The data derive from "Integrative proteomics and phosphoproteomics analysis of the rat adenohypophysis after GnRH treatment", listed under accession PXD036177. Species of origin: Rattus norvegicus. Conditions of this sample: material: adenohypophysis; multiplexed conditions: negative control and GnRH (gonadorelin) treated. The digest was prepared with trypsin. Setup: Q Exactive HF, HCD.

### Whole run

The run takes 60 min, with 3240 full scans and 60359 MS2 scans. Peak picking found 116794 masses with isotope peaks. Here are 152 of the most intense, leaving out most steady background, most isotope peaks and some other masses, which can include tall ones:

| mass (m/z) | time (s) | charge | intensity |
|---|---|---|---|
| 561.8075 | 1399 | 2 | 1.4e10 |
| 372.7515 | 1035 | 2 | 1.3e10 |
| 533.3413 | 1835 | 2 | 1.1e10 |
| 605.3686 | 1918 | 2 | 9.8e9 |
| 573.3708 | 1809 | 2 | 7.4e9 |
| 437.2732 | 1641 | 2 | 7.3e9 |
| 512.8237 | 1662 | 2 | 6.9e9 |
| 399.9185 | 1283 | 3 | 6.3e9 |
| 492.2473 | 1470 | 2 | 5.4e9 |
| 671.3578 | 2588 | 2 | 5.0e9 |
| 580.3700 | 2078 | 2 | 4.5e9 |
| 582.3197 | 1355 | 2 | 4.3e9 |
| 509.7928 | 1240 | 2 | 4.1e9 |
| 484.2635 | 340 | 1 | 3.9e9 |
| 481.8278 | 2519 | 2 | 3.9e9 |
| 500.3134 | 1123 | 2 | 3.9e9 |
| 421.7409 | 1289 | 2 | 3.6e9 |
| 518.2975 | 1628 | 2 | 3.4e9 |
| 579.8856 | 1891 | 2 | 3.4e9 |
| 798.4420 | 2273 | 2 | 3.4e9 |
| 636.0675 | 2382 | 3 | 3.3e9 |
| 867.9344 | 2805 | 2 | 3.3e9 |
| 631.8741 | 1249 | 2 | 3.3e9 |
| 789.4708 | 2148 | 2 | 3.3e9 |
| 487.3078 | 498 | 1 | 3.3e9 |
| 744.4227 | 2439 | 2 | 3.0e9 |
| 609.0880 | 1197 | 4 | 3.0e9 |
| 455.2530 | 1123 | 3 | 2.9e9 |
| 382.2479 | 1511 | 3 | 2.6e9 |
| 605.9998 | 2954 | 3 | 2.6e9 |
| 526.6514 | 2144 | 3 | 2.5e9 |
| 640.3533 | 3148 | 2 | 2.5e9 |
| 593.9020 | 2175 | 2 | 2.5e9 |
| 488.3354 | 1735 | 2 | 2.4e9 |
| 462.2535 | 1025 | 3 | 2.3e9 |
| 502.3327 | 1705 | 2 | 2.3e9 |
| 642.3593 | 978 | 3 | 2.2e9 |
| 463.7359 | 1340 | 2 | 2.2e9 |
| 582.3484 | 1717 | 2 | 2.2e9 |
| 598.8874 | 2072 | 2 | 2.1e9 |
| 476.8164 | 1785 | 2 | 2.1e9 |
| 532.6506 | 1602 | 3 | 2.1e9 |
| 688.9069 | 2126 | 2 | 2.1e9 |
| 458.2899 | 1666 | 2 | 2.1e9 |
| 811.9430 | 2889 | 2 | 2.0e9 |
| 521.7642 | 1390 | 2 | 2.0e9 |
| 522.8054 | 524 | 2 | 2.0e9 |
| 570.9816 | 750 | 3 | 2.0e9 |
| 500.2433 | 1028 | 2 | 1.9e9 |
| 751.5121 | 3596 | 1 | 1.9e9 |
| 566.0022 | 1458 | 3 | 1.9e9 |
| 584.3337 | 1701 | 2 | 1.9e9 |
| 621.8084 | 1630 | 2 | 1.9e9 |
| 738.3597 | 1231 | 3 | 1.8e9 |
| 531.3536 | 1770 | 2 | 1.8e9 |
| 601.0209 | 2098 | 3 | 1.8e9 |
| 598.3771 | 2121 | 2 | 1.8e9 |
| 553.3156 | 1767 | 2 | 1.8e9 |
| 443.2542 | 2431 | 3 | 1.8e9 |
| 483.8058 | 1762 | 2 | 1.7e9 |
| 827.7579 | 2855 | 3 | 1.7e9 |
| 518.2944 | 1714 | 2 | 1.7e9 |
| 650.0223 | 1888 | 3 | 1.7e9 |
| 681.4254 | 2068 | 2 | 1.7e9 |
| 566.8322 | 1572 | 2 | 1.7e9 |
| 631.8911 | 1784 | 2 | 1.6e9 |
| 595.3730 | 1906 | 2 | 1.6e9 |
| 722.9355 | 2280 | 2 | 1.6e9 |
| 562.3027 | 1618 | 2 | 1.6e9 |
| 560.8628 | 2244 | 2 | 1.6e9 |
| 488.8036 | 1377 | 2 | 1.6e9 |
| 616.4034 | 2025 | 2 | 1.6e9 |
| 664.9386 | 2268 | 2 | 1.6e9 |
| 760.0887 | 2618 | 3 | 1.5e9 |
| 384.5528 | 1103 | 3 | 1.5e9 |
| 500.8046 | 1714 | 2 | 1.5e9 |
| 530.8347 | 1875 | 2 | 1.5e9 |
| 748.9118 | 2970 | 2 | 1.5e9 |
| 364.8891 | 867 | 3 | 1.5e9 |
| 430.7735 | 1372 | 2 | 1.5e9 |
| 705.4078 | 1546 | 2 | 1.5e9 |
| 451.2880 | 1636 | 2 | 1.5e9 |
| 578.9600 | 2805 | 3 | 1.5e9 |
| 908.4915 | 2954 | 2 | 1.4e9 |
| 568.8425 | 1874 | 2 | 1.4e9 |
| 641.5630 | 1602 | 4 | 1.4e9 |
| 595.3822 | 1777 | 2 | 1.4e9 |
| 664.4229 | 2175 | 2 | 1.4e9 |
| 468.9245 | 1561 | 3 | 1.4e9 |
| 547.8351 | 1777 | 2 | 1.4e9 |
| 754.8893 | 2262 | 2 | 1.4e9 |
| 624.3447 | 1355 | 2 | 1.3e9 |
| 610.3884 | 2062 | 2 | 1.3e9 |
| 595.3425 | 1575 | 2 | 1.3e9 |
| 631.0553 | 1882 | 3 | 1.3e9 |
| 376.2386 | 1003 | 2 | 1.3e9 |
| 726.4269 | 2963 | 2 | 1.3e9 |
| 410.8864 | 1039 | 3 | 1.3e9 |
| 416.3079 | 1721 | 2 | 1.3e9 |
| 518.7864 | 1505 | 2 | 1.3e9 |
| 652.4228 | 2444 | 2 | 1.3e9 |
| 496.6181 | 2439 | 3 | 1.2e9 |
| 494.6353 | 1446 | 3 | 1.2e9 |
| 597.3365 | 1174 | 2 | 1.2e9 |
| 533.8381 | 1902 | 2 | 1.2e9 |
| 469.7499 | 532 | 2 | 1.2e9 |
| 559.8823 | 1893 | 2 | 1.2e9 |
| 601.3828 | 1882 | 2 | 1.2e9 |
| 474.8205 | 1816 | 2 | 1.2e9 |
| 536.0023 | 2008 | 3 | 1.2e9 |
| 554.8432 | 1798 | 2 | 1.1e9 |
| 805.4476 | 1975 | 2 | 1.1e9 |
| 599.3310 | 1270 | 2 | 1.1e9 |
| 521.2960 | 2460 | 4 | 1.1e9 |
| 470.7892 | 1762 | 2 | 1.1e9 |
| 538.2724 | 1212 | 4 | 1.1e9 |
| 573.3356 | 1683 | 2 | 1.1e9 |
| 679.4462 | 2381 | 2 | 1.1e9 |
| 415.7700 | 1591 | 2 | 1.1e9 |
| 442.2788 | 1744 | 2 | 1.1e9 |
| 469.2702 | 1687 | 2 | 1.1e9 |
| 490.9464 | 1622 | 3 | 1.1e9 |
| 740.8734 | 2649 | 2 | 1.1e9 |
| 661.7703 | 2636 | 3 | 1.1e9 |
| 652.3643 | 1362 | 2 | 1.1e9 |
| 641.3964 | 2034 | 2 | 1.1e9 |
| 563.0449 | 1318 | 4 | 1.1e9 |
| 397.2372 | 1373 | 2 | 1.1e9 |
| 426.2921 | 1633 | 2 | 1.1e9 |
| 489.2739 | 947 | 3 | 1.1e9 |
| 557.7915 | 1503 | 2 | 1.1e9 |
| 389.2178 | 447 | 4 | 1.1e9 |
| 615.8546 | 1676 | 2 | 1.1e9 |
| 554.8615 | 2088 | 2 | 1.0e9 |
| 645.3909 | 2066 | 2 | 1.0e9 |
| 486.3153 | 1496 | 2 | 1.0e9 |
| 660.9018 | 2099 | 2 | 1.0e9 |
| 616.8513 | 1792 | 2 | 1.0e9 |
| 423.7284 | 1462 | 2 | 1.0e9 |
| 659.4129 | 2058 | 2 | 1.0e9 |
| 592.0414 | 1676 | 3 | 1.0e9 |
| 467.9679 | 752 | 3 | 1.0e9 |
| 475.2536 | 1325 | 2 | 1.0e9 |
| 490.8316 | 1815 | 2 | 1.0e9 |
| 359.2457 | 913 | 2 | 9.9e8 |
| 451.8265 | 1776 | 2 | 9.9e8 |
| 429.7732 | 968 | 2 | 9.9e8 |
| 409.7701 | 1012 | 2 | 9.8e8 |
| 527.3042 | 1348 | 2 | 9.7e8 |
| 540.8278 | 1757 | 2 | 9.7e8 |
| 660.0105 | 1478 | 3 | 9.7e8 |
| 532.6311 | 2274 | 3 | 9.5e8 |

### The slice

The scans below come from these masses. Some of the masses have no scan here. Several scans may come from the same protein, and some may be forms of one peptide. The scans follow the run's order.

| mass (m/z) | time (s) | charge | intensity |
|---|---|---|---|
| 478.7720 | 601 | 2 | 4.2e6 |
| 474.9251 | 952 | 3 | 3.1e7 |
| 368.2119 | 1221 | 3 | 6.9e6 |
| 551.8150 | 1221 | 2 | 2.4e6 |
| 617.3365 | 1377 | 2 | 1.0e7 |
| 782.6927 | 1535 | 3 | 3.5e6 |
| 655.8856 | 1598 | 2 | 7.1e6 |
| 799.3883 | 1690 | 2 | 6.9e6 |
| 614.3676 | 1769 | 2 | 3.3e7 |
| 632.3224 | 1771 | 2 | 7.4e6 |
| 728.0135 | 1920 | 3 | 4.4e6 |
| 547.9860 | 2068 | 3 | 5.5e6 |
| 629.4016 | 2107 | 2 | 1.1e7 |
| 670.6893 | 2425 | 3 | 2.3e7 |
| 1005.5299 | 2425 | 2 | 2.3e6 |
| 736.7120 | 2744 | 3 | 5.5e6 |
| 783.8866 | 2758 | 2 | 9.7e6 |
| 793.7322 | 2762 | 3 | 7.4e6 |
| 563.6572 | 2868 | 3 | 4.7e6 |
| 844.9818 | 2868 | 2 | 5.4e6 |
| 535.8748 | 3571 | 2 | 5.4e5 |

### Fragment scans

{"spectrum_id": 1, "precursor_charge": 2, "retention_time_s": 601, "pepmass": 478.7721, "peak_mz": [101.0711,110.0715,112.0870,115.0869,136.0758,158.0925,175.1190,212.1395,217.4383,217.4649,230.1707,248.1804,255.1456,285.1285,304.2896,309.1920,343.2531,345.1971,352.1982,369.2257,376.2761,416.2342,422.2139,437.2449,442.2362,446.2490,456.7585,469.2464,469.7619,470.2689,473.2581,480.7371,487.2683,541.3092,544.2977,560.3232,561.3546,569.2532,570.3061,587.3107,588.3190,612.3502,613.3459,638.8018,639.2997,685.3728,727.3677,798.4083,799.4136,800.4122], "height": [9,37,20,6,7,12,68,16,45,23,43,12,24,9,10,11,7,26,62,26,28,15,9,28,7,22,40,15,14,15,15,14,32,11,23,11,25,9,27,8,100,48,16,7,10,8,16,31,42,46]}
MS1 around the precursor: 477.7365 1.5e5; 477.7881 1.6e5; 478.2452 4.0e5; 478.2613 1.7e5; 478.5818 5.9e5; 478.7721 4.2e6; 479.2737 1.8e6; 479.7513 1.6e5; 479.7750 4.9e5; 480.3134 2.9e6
Interpretation: [TMT6plex]-DAATPPR
Estimated confidence: 0.99
Not ruled out: none
Peak identities: 112.0870 = R-17 immonium; 158.0925 = y1-17; 175.1190 = y1; 230.1707 = intact tag; 255.1456 = y2-17; 345.1971 = b1; 352.1982 = y3-17; 369.2257 = y3; 416.2342 = b2; 469.7619 = parent-18(2+); 470.2689 = y4; 487.2683 = b3; 541.3092 = y5; 560.3232 = a4; 570.3061 = b4-18; 588.3190 = b4; 612.3502 = y6; 685.3728 = b5

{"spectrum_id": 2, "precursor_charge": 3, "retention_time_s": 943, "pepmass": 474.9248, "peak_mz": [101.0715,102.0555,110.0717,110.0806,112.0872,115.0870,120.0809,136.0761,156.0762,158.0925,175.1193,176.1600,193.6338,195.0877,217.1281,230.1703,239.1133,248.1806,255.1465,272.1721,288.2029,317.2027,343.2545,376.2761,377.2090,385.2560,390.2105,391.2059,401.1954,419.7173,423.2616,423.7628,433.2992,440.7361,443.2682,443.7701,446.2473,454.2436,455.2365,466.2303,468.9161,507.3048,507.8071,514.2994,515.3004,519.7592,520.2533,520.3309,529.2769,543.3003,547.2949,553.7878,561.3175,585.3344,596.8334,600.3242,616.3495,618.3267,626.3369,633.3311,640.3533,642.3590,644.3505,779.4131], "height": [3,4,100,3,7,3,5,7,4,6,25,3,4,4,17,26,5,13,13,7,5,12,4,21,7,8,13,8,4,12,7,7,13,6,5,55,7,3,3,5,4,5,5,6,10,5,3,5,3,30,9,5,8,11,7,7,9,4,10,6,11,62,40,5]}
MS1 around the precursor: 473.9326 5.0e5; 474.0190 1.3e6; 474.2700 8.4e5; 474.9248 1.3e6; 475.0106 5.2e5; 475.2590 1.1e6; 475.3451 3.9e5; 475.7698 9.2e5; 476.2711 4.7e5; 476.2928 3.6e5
Interpretation: [TMT6plex]-SPETHGAELPR
Estimated confidence: 0.99
Not ruled out: none
Peak identities: 102.0555 = E immonium; 110.0717 = H immonium; 112.0872 = R-17 immonium; 158.0925 = y1-17; 175.1193 = y1; 195.0877 = int(HG); 230.1703 = intact tag; 239.1133 = int(TH); 255.1465 = y2-17; 272.1721 = y2; 317.2027 = b1; 385.2560 = y3; 390.2105 = y7(2+); 391.2059 = b5(2+); 419.7173 = b6(2+); 440.7361 = y8(2+); 455.2365 = b7(2+); 468.9161 = parent-18(3+); 514.2994 = y4; 515.3004 = a3; 519.7592 = b8(2+); 543.3003 = b3; 553.7878 = y10(2+); 585.3344 = y5; 616.3495 = a4; 626.3369 = b4-18; 642.3590 = y6; 644.3505 = b4; 779.4131 = y7

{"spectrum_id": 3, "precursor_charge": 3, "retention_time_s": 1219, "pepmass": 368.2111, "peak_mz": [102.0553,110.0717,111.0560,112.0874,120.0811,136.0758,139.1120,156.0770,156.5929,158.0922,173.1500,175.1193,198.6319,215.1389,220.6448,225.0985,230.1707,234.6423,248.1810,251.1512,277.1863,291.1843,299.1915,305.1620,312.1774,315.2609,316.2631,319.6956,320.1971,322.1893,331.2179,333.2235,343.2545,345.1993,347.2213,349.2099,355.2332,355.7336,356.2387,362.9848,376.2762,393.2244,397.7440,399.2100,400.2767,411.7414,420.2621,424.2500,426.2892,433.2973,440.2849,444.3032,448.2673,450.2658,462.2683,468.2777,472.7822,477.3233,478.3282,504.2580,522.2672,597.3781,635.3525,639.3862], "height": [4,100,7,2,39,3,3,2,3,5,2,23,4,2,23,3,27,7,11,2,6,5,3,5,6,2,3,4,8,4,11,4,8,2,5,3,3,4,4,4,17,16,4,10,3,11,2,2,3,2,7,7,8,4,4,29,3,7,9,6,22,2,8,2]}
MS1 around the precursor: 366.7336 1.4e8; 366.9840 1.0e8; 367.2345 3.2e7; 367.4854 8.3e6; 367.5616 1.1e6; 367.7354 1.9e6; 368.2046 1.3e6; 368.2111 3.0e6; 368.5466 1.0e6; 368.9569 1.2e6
Interpretation: [TMT6plex]-THLEAFR
Estimated confidence: 0.99
Not ruled out: none
Peak identities: 102.0553 = E immonium; 110.0717 = H immonium; 112.0874 = R-17 immonium; 120.0811 = F immonium; 158.0922 = y1-17; 175.1193 = y1; 230.1707 = intact tag; 234.6423 = b2(2+); 251.1512 = int(HL); 291.1843 = b3(2+); 305.1620 = y2-17; 322.1893 = y2; 331.2179 = b1; 393.2244 = y3; 440.2849 = a2; 450.2658 = b2-18; 468.2777 = b2; 504.2580 = y4-18; 522.2672 = y4; 635.3525 = y5

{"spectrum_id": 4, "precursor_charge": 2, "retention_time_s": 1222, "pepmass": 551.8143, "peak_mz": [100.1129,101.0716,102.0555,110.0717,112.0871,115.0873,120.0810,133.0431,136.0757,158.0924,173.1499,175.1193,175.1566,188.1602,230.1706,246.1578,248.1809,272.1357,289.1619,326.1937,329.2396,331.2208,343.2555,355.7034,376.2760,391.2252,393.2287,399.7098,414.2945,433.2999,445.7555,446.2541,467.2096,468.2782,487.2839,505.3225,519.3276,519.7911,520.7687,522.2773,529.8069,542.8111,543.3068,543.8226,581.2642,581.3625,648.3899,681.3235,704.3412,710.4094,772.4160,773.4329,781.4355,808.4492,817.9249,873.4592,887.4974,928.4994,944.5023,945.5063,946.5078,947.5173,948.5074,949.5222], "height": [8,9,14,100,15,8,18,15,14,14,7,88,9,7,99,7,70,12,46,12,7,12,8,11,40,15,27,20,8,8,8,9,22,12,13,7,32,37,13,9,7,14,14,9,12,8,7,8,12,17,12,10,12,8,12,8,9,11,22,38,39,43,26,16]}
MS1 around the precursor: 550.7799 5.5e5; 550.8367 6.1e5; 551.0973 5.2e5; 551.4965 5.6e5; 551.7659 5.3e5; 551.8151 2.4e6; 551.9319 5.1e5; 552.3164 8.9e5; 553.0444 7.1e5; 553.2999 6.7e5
The same neutral mass as scan 3, at another charge and at about the same time. Recurring here: scan 3's b1, b2, y1, y3 and y4.
Interpretation: [TMT6plex]-THLEAFR
Estimated confidence: 0.95
Not ruled out: none
Peak identities: 102.0555 = E immonium; 110.0717 = H immonium; 112.0871 = R-17 immonium; 120.0810 = F immonium; 158.0924 = y1-17; 175.1193 = y1; 230.1706 = intact tag; 331.2208 = b1; 355.7034 = b4(2+); 391.2252 = b5(2+); 393.2287 = y3; 468.2782 = b2; 522.2773 = y4; 542.8111 = parent-18(2+); 543.3068 = parent-17(2+); 581.3625 = b3; 710.4094 = b4; 772.4160 = y6; 781.4355 = b5; 928.4994 = b6

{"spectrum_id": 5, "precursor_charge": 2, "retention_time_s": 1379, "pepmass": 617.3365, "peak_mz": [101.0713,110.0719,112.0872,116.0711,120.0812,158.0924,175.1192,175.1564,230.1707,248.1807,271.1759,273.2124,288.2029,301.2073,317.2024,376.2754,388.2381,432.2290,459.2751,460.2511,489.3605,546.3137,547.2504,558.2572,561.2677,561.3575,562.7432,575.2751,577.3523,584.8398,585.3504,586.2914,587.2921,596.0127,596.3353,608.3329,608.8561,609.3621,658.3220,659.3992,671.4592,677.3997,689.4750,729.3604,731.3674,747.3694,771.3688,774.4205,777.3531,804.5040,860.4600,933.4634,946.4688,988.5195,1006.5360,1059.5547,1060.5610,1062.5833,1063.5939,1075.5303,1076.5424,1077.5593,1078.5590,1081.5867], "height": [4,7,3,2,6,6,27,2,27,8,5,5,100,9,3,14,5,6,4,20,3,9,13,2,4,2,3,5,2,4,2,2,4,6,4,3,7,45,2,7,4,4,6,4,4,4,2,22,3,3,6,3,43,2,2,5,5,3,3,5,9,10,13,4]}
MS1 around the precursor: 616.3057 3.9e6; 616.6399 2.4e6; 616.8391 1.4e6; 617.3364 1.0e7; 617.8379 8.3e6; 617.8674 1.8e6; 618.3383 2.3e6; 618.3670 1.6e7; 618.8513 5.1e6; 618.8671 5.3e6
Interpretation: [TMT6plex]-ASASLN[Deamidated]GDLR
Estimated confidence: 0.99
Not ruled out: none
Peak identities: 112.0872 = R-17 immonium; 158.0924 = y1-17; 175.1192 = y1; 230.1707 = intact tag; 271.1759 = y2-17; 273.2124 = a1; 288.2029 = y2; 301.2073 = b1; 388.2381 = b2; 459.2751 = b3; 460.2511 = y4; 546.3137 = b4; 558.2572 = y5-17; 575.2751 = y5; 608.3329 = parent-18(2+); 659.3992 = b5; 774.4205 = b6; 933.4634 = y9; 946.4688 = b8; 1059.5547 = b9; 1060.5610 = b9 13C

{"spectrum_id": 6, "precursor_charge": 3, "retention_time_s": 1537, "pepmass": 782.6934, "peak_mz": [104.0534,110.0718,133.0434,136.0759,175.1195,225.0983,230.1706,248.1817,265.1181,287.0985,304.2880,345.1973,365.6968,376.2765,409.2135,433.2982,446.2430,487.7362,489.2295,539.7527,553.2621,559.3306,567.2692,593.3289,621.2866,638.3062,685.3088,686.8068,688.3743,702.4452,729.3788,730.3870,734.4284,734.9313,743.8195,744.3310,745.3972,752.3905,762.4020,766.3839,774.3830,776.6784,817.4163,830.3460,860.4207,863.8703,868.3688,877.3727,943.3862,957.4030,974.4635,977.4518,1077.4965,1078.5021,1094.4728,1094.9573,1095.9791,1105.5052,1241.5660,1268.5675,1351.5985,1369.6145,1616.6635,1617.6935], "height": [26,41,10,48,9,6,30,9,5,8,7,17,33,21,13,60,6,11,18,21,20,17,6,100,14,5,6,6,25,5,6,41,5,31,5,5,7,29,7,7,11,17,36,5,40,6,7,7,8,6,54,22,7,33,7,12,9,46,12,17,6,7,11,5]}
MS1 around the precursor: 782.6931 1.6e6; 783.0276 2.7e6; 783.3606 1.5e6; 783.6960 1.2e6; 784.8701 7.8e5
Interpretation: [TMT6plex]-DTLEGDNMYTC[Carbamidomethyl]SHC[Carbamidomethyl]GK[TMT6plex]
Estimated confidence: 0.99
Not ruled out: none
Peak identities: 104.0534 = M immonium; 110.0718 = H immonium; 133.0434 = C(cam) immonium; 136.0759 = Y immonium; 225.0983 = int(SH); 230.1706 = intact tag; 265.1181 = int(YT); 287.0985 = int(GDN); 345.1973 = b1; 365.6968 = y4(2+); 376.2765 = y1; 409.2135 = y5(2+); 433.2982 = y2; 446.2430 = b2; 489.2295 = y6(2+); 539.7527 = y7(2+); 559.3306 = b3; 593.3289 = y3; 621.2866 = y8(2+); 686.8068 = y9(2+); 688.3743 = b4; 730.3870 = y4; 743.8195 = y10(2+); 745.3972 = b5; 817.4163 = y5; 860.4207 = b6; 868.3688 = b13-18(2+); 877.3727 = b13(2+); 974.4635 = b7; 977.4518 = y6; 1078.5021 = y7; 1105.5052 = b8; 1241.5660 = y8; 1268.5675 = b9; 1351.5985 = b10-18; 1369.6145 = b10

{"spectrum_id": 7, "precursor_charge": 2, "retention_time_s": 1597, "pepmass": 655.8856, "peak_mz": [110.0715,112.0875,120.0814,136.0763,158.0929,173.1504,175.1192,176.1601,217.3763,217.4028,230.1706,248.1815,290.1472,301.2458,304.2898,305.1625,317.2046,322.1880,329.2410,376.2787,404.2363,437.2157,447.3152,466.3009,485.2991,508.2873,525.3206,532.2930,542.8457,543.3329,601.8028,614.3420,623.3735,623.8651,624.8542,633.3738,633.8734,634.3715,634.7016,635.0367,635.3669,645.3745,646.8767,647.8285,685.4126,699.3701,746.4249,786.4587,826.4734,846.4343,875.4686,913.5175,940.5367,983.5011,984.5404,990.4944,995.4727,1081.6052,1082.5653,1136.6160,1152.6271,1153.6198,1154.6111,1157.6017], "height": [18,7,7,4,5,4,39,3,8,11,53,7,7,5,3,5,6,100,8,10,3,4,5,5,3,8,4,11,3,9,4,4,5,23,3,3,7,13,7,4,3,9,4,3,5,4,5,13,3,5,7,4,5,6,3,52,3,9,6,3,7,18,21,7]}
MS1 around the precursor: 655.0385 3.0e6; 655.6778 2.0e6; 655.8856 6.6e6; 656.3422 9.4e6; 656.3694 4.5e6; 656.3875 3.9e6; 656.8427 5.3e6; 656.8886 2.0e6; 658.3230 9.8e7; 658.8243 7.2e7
Interpretation: [TMT6plex]-PASSLTPGPVR
Estimated confidence: 0.90
Not ruled out: none
Peak identities: 112.0875 = R-17 immonium; 158.0929 = y1-17; 175.1192 = y1; 230.1706 = intact tag; 485.2991 = b3; 508.2873 = y5-17; 525.3206 = y5; 646.8767 = parent-18(2+); 685.4126 = b5; 786.4587 = b6; 826.4734 = y8; 913.5175 = y9; 940.5367 = b8; 984.5404 = y10

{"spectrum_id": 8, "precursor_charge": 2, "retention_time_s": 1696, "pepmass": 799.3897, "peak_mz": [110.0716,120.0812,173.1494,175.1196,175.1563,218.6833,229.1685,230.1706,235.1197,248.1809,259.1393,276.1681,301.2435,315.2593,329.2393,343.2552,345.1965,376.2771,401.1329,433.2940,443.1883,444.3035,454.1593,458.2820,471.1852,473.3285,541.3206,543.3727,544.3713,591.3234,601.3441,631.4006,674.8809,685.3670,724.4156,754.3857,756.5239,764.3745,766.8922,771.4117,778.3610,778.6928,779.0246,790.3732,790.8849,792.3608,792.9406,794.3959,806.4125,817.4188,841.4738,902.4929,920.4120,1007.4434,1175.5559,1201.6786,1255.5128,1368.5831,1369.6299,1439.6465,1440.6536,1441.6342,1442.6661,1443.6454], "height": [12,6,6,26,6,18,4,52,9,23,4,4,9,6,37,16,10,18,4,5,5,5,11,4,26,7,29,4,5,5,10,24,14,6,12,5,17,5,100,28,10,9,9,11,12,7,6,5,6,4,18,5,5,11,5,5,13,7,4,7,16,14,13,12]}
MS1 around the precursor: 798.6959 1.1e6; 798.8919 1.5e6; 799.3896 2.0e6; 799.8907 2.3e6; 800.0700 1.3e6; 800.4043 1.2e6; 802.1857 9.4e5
Interpretation: [TMT6plex]-LC[Carbamidomethyl]C[Carbamidomethyl]EQSPAFTR
Estimated confidence: 0.99
Not ruled out: none
Peak identities: 120.0812 = F immonium; 175.1196 = y1; 230.1706 = intact tag; 259.1393 = y2-17; 276.1681 = y2; 315.2593 = a1; 343.2552 = b1; 591.3234 = y5; 790.3732 = parent-18(2+); 790.8849 = parent-17(2+); 792.3608 = b4; 806.4125 = y7; 920.4120 = b5; 1007.4434 = b6; 1175.5559 = b8; 1255.5128 = y10

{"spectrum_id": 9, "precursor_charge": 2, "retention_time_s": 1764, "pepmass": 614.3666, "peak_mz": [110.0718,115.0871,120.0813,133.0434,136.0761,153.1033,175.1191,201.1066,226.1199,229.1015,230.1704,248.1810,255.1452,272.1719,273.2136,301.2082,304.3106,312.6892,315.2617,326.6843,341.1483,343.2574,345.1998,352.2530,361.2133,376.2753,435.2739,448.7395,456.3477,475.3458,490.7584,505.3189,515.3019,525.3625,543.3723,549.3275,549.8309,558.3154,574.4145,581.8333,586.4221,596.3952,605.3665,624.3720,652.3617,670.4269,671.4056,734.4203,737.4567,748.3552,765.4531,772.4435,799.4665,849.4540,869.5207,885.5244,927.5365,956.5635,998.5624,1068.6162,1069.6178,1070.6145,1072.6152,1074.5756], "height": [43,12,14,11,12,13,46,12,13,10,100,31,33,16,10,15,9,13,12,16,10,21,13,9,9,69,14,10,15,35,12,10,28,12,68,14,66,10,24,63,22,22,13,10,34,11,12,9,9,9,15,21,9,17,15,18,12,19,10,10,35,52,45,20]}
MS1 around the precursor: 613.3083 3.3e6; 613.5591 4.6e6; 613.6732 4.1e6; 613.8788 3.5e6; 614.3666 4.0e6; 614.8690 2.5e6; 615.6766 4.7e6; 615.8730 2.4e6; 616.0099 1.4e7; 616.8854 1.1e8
Interpretation: [TMT6plex]-AQELTLAPR
Estimated confidence: 0.99
Not ruled out: none
Peak identities: 175.1191 = y1; 230.1704 = intact tag; 255.1452 = y2-17; 272.1719 = y2; 273.2136 = a1; 301.2082 = b1; 558.3154 = b3; 605.3665 = parent-18(2+); 670.4269 = y6; 772.4435 = b5; 799.4665 = y7; 885.5244 = b6; 927.5365 = y8; 956.5635 = b7

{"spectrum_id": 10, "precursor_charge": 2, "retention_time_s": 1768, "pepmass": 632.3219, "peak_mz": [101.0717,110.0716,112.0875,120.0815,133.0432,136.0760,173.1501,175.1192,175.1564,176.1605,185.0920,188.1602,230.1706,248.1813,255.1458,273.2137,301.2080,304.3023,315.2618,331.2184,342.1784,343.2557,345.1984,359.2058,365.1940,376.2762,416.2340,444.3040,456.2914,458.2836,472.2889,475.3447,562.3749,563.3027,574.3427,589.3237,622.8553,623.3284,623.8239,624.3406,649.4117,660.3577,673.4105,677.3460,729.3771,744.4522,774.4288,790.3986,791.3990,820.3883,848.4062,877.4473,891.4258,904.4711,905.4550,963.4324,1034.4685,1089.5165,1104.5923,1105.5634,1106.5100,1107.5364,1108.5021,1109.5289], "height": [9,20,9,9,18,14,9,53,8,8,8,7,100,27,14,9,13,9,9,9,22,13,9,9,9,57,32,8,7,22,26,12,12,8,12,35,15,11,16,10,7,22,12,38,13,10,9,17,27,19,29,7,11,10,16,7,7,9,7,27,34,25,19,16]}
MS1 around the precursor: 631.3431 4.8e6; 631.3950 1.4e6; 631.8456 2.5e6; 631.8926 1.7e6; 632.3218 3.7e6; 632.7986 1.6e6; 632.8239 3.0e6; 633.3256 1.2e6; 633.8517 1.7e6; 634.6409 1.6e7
Interpretation: [TMT6plex]-ADFNPMPSR
Estimated confidence: 0.99
Not ruled out: none
Peak identities: 112.0875 = R-17 immonium; 120.0815 = F immonium; 175.1192 = y1; 230.1706 = intact tag; 273.2137 = a1; 301.2080 = b1; 342.1784 = y3-17; 359.2058 = y3; 416.2340 = b2; 563.3027 = b3; 677.3460 = b4; 848.4062 = y7; 963.4324 = y8; 1089.5165 = b8

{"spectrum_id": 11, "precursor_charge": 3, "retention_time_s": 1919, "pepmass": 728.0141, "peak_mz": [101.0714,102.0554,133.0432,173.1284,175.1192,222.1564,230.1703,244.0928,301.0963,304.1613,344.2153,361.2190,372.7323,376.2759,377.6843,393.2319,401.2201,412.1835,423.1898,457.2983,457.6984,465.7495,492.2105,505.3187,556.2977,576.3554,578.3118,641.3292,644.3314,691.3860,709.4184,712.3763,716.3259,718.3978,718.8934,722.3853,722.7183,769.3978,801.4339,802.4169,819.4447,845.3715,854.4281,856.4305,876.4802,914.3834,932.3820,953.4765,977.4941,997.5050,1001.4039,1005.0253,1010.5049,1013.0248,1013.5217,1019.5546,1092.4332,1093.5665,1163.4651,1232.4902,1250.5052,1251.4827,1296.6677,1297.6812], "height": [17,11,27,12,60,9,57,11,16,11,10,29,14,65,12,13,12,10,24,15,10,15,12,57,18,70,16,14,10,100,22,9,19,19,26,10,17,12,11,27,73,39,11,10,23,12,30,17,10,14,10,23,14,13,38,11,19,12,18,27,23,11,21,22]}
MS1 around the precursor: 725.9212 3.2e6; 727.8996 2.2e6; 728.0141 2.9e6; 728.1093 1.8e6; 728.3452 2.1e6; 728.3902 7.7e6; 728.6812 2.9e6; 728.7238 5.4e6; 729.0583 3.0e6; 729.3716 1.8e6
Interpretation: [TMT6plex]-YYC[Carbamidomethyl]ESC[Carbamidomethyl]ASLQDAEK[TMT6plex]
Estimated confidence: 0.99
Not ruled out: none
Peak identities: 101.0714 = Q immonium; 102.0554 = E immonium; 133.0432 = C(cam) immonium; 230.1703 = intact tag; 244.0928 = int(QD); 376.2759 = y1; 393.2319 = b1; 401.2201 = y5-18(2+); 505.3187 = y2; 556.2977 = b2; 576.3554 = y3; 691.3860 = y4; 716.3259 = b3; 801.4339 = y5-18; 802.4169 = y5-17; 819.4447 = y5; 845.3715 = b4; 914.3834 = b5-18; 1019.5546 = y7; 1092.4332 = b6; 1163.4651 = b7; 1232.4902 = b8-18; 1250.5052 = b8

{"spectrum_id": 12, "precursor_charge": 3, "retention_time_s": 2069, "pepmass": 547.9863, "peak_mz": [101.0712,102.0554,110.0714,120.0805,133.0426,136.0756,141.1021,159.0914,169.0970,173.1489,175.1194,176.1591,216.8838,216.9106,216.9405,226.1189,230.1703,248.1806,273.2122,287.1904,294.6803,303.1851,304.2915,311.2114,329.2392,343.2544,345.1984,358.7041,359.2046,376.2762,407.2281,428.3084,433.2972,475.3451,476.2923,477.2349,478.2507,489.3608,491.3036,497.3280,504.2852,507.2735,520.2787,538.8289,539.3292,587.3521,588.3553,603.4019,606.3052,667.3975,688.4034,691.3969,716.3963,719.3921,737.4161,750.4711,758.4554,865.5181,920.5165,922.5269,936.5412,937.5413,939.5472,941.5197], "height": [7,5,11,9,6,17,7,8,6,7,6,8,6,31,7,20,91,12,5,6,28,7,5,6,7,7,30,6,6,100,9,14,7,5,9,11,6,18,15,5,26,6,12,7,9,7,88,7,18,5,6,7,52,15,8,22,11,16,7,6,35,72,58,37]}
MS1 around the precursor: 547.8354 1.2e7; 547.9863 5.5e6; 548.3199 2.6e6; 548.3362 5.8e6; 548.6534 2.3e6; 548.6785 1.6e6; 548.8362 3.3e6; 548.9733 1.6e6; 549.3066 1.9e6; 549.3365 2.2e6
Interpretation: [TMT6plex]-VVC[Carbamidomethyl]QPAGLPDK[TMT6plex]
Estimated confidence: 0.99
Not ruled out: none
Peak identities: 101.0712 = Q immonium; 133.0426 = C(cam) immonium; 226.1189 = int(PAG); 230.1703 = intact tag; 294.6803 = y3(2+); 329.2392 = b1; 376.2762 = y1; 428.3084 = b2; 491.3036 = y2; 588.3553 = y3; 688.4034 = a4; 716.3963 = b4; 758.4554 = y5

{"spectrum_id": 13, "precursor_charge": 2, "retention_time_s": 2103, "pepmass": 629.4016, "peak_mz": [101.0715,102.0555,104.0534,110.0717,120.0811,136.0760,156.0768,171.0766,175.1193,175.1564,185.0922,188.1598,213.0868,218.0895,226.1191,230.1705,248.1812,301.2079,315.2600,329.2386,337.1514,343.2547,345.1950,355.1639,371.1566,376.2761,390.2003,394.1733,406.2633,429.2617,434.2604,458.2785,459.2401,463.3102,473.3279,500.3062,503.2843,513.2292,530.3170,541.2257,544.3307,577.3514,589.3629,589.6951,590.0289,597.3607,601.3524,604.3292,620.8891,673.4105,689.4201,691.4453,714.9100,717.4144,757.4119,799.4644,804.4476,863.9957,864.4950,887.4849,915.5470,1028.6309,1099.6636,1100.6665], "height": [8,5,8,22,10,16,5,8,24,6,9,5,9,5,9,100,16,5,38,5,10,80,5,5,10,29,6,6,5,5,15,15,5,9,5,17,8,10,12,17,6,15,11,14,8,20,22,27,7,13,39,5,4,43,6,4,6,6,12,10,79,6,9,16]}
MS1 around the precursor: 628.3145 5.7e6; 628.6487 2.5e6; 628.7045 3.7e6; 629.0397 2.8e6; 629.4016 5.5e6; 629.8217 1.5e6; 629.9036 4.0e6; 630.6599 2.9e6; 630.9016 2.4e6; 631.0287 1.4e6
Interpretation: [TMT6plex]-LPQLNSK[TMT6plex]
Estimated confidence: 0.75
Not ruled out: something unlisted, probability 0.25
Peak identities: 101.0715 = Q immonium; 230.1705 = intact tag; 315.2600 = a1; 343.2547 = b1; 376.2761 = y1; 458.2785 = y6(2+); 463.3102 = y2; 577.3514 = y3; 620.8891 = parent-17(2+); 673.4105 = y4-17; 915.5470 = y6

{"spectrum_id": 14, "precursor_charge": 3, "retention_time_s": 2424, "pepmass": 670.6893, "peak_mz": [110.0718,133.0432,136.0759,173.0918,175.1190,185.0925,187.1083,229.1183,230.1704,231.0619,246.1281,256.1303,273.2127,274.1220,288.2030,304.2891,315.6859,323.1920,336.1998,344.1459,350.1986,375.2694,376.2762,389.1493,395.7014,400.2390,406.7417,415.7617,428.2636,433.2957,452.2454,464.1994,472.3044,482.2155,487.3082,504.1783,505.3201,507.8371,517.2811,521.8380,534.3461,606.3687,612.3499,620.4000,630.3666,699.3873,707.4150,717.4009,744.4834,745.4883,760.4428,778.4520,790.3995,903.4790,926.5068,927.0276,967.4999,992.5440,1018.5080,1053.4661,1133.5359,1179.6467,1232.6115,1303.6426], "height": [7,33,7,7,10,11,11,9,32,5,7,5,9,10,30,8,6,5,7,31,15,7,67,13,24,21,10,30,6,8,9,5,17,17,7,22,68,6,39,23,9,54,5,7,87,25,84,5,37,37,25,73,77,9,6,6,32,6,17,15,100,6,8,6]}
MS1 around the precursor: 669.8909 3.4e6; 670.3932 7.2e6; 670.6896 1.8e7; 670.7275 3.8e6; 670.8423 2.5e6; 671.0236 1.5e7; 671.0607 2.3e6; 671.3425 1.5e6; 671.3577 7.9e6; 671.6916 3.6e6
Interpretation: [TMT6plex]-ASEIC[Carbamidomethyl]LDDVATTEK[TMT6plex]
Estimated confidence: 0.99
Not ruled out: none
Peak identities: 133.0432 = C(cam) immonium; 173.0918 = int(AT); 229.1183 = int(LD); 230.1704 = intact tag; 231.0619 = int(DD); 246.1281 = int(IC[Carbamidomethyl]-28); 273.2127 = a1; 274.1220 = int(IC[Carbamidomethyl]); 344.1459 = int(LDD); 376.2762 = y1; 389.1493 = int(C[Carbamidomethyl]LD); 487.3082 = y2-18; 504.1783 = int(C[Carbamidomethyl]LDD); 505.3201 = y2; 517.2811 = b3; 606.3687 = y3; 612.3499 = b4-18; 630.3666 = b4; 707.4150 = y4; 760.4428 = y5-18; 778.4520 = y5; 790.3995 = b5; 903.4790 = b6; 992.5440 = y7; 1018.5080 = b7; 1133.5359 = b8; 1232.6115 = b9; 1303.6426 = b10

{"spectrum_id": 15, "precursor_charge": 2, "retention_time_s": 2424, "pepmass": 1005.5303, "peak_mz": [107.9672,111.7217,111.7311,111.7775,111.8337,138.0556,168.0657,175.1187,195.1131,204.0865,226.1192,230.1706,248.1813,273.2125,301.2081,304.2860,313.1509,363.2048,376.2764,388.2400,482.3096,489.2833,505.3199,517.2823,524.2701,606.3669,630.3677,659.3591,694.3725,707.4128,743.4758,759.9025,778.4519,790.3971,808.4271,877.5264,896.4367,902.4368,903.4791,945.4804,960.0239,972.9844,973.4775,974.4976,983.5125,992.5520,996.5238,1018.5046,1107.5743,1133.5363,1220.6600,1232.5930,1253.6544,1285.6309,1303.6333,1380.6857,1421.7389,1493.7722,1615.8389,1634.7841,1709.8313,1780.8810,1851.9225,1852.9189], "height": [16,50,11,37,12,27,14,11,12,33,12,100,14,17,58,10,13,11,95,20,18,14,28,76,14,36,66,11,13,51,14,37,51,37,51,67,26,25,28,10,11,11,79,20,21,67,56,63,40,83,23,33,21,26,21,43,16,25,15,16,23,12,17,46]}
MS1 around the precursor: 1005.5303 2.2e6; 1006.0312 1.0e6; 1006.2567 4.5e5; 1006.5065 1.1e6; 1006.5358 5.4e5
Same neutral mass as scan 14, at another charge and at about the same time. Shared peaks include scan 14's b8, b10, y1, y2, y3, y4, y5 and y7.
Interpretation: [TMT6plex]-ASEIC[Carbamidomethyl]LDDVATTEK[TMT6plex]
Estimated confidence: 0.99
Not ruled out: none
Peak identities: 230.1706 = intact tag; 273.2125 = a1; 301.2081 = b1; 376.2764 = y1; 388.2400 = b2; 489.2833 = a3; 505.3199 = y2; 517.2823 = b3; 606.3669 = y3; 630.3677 = b4; 707.4128 = y4; 778.4519 = y5; 790.3971 = b5; 877.5264 = y6; 903.4791 = b6; 992.5520 = y7; 996.5238 = parent-18(2+); 1018.5046 = b7; 1107.5743 = y8; 1133.5363 = b8; 1220.6600 = y9; 1285.6309 = b10-18; 1303.6333 = b10; 1380.6857 = y10; 1493.7722 = y11; 1634.7841 = b13
Likely interfering peptide: [TMT6plex]-AETGAGEGAPSQPPTVEVASDPQPPPAPEASASASAPPLR [z=4] - 175.1187 = y1; 482.3096 = y4; 659.3591 = b5; 902.4368 = b8; 973.4775 = b9; 1253.6544 = y13; 1421.7389 = y15; 1615.8389 = y17

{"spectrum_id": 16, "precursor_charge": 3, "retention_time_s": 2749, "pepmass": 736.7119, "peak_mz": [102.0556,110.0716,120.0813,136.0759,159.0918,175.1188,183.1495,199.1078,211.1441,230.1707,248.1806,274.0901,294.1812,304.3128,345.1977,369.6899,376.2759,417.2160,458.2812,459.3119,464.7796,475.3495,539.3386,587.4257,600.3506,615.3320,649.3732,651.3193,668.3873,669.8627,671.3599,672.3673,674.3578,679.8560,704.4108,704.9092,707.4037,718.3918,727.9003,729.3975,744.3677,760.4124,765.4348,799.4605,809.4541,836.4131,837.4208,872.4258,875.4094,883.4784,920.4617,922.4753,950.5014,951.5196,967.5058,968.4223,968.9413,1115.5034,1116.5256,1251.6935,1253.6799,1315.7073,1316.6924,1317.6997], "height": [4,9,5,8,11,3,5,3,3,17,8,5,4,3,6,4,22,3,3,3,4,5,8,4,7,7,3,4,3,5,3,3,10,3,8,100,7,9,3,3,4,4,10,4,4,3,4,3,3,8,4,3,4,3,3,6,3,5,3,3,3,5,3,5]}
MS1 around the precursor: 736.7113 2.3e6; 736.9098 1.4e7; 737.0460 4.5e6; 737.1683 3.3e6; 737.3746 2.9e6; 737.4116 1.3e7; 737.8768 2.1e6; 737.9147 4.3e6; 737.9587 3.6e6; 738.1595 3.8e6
Interpretation: [TMT6plex]-SPEQEADEPIPWPSIQR
Estimated confidence: 0.90
Not ruled out: none
Peak identities: 102.0556 = E immonium; 159.0918 = W immonium; 175.1188 = y1; 230.1707 = intact tag; 600.3506 = y5; 671.3599 = b4; 883.4784 = y7; 1115.5034 = b8

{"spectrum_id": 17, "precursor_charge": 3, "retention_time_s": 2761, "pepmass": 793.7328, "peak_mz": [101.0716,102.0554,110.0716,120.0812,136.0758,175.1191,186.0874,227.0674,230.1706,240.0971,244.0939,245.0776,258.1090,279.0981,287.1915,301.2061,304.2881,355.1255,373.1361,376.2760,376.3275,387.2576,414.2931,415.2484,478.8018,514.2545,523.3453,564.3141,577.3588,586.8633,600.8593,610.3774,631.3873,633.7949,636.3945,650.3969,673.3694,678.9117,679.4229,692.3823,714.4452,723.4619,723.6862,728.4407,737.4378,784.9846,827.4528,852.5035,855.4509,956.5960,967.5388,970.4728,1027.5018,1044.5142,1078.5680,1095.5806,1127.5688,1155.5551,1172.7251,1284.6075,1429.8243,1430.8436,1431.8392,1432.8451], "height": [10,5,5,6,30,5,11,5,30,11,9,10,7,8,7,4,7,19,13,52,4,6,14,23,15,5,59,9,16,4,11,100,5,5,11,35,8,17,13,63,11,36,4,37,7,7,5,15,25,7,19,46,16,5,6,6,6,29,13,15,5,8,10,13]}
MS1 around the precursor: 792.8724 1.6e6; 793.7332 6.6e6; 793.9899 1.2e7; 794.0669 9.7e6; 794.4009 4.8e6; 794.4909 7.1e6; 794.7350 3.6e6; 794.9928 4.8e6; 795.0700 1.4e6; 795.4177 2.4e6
Interpretation: [TMT6plex]-ALYDYDGQEQDELSFK[TMT6plex]
Estimated confidence: 0.99
Not ruled out: none
Peak identities: 101.0716 = Q immonium; 102.0554 = E immonium; 120.0812 = F immonium; 136.0758 = Y immonium; 186.0874 = int(GQ); 227.0674 = int(DE-18); 230.1706 = intact tag; 240.0971 = int(QE-18); 244.0939 = int(QD); 245.0776 = int(DE); 258.1090 = int(QE); 279.0981 = int(YD); 301.2061 = b1; 355.1255 = int(EQD-18); 373.1361 = int(EQD); 376.2760 = y1; 414.2931 = b2; 523.3453 = y2; 577.3588 = b3; 610.3774 = y3; 692.3823 = b4; 723.4619 = y4; 827.4528 = a5; 852.5035 = y5; 855.4509 = b5; 967.5388 = y6; 970.4728 = b6; 1027.5018 = b7; 1078.5680 = y7-17; 1095.5806 = y7; 1155.5551 = b8; 1284.6075 = b9

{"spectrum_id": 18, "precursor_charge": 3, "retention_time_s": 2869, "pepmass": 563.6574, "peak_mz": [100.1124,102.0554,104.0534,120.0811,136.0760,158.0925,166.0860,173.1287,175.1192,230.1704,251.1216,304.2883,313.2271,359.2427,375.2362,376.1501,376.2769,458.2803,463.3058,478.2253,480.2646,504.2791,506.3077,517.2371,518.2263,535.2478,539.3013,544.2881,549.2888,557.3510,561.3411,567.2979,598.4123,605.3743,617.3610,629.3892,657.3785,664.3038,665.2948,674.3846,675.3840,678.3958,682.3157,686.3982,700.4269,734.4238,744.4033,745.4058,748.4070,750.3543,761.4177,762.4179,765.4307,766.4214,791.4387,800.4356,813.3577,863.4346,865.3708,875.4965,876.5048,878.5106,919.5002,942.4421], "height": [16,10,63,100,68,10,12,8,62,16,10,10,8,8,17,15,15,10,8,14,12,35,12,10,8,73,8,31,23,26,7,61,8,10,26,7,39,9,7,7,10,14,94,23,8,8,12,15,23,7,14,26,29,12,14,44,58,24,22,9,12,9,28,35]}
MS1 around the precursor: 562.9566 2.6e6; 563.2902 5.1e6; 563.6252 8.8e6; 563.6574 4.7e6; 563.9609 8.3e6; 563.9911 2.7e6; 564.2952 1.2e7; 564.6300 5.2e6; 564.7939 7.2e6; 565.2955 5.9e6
Interpretation: [TMT6plex]-GEQLLGAGEVFAIR
Estimated confidence: 0.99
Not ruled out: none
Peak identities: 102.0554 = E immonium; 120.0811 = F immonium; 158.0925 = y1-17; 175.1192 = y1; 230.1704 = intact tag; 359.2427 = y3; 506.3077 = y4; 544.2881 = b3; 605.3743 = y5; 657.3785 = b4; 734.4238 = y6; 791.4387 = y7; 919.5002 = y9

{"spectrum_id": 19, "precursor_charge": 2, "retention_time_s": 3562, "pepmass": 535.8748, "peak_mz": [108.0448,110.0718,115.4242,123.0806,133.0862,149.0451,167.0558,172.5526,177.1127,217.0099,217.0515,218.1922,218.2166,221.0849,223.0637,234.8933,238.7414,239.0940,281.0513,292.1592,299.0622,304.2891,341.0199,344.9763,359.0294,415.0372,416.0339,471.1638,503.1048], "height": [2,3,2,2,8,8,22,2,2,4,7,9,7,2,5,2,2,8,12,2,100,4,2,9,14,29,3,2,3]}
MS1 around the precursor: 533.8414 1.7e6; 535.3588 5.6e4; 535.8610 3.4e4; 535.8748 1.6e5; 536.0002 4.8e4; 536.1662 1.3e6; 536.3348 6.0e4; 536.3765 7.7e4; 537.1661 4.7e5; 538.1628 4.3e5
Interpretation: no confident match

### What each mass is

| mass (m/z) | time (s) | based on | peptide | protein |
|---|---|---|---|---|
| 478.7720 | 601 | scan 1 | [TMT6plex]-DAATPPR | Usp35 |
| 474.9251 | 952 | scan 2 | [TMT6plex]-SPETHGAELPR | Tor3a |
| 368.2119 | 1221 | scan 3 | [TMT6plex]-THLEAFR | Usp34 |
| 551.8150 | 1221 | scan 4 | [TMT6plex]-THLEAFR | Usp34 |
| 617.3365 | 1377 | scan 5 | [TMT6plex]-ASASLN[Deamidated]GDLR | Usp34 |
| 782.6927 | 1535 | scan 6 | [TMT6plex]-DTLEGDNMYTC[Carbamidomethyl]SHC[Carbamidomethyl]GK[TMT6plex] | Usp34 |
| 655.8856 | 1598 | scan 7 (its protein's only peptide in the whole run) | [TMT6plex]-PASSLTPGPVR | Map7 (rests on one peptide) |
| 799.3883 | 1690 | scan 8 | [TMT6plex]-LC[Carbamidomethyl]C[Carbamidomethyl]EQSPAFTR | Usp34 |
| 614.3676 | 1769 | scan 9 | [TMT6plex]-AQELTLAPR | Usp35 |
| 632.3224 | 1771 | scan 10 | [TMT6plex]-ADFNPMPSR | Nisch |
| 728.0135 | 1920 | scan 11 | [TMT6plex]-YYC[Carbamidomethyl]ESC[Carbamidomethyl]ASLQDAEK[TMT6plex] | Usp35 |
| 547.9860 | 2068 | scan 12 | [TMT6plex]-VVC[Carbamidomethyl]QPAGLPDK[TMT6plex] | Usp34 |
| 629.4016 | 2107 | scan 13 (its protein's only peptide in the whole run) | [TMT6plex]-LPQLNSK[TMT6plex] (uncertain) | Phyhipl, if the peptide is right (rests on one peptide) |
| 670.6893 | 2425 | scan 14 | [TMT6plex]-ASEIC[Carbamidomethyl]LDDVATTEK[TMT6plex] | Nisch |
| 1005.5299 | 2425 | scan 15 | [TMT6plex]-ASEIC[Carbamidomethyl]LDDVATTEK[TMT6plex] | Nisch |
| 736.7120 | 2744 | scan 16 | [TMT6plex]-SPEQEADEPIPWPSIQR | Tor3a |
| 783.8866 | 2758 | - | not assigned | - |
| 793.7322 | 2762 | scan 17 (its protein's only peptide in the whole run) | [TMT6plex]-ALYDYDGQEQDELSFK[TMT6plex] | Pacsin1 (rests on one peptide) |
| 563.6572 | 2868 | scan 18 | [TMT6plex]-GEQLLGAGEVFAIR | Nisch |
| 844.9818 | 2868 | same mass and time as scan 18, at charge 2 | [TMT6plex]-GEQLLGAGEVFAIR | Nisch |
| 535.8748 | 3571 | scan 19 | not assigned | - |

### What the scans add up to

- Scans 1, 9 and 11: 3 peptides of ubiquitinyl hydrolase 1 (Usp35, F1M8S4). These scans cover residues 623-631, 733-739 and 770-783 of its 1007 residues.
- Scans 2 and 16: 2 peptides of Torsin-3A (Tor3a, Q5M936). These scans cover residues 30-46 and 254-264 of its 395 residues.
- Scans 3, 4, 5, 6, 8 and 12: 5 peptides of Ubiquitin carboxyl-terminal hydrolase 34 (Usp34, A0A8I5ZVK3). These scans cover residues 1214-1220, 1254-1264, 2093-2108, 2901-2911 and 3326-3335 of its 3583 residues.
- Scans 10, 14, 15 and 18: 3 peptides of Nischarin (Nisch, Q4G017). These scans cover residues 138-151, 433-446 and 920-928 of its 1502 residues.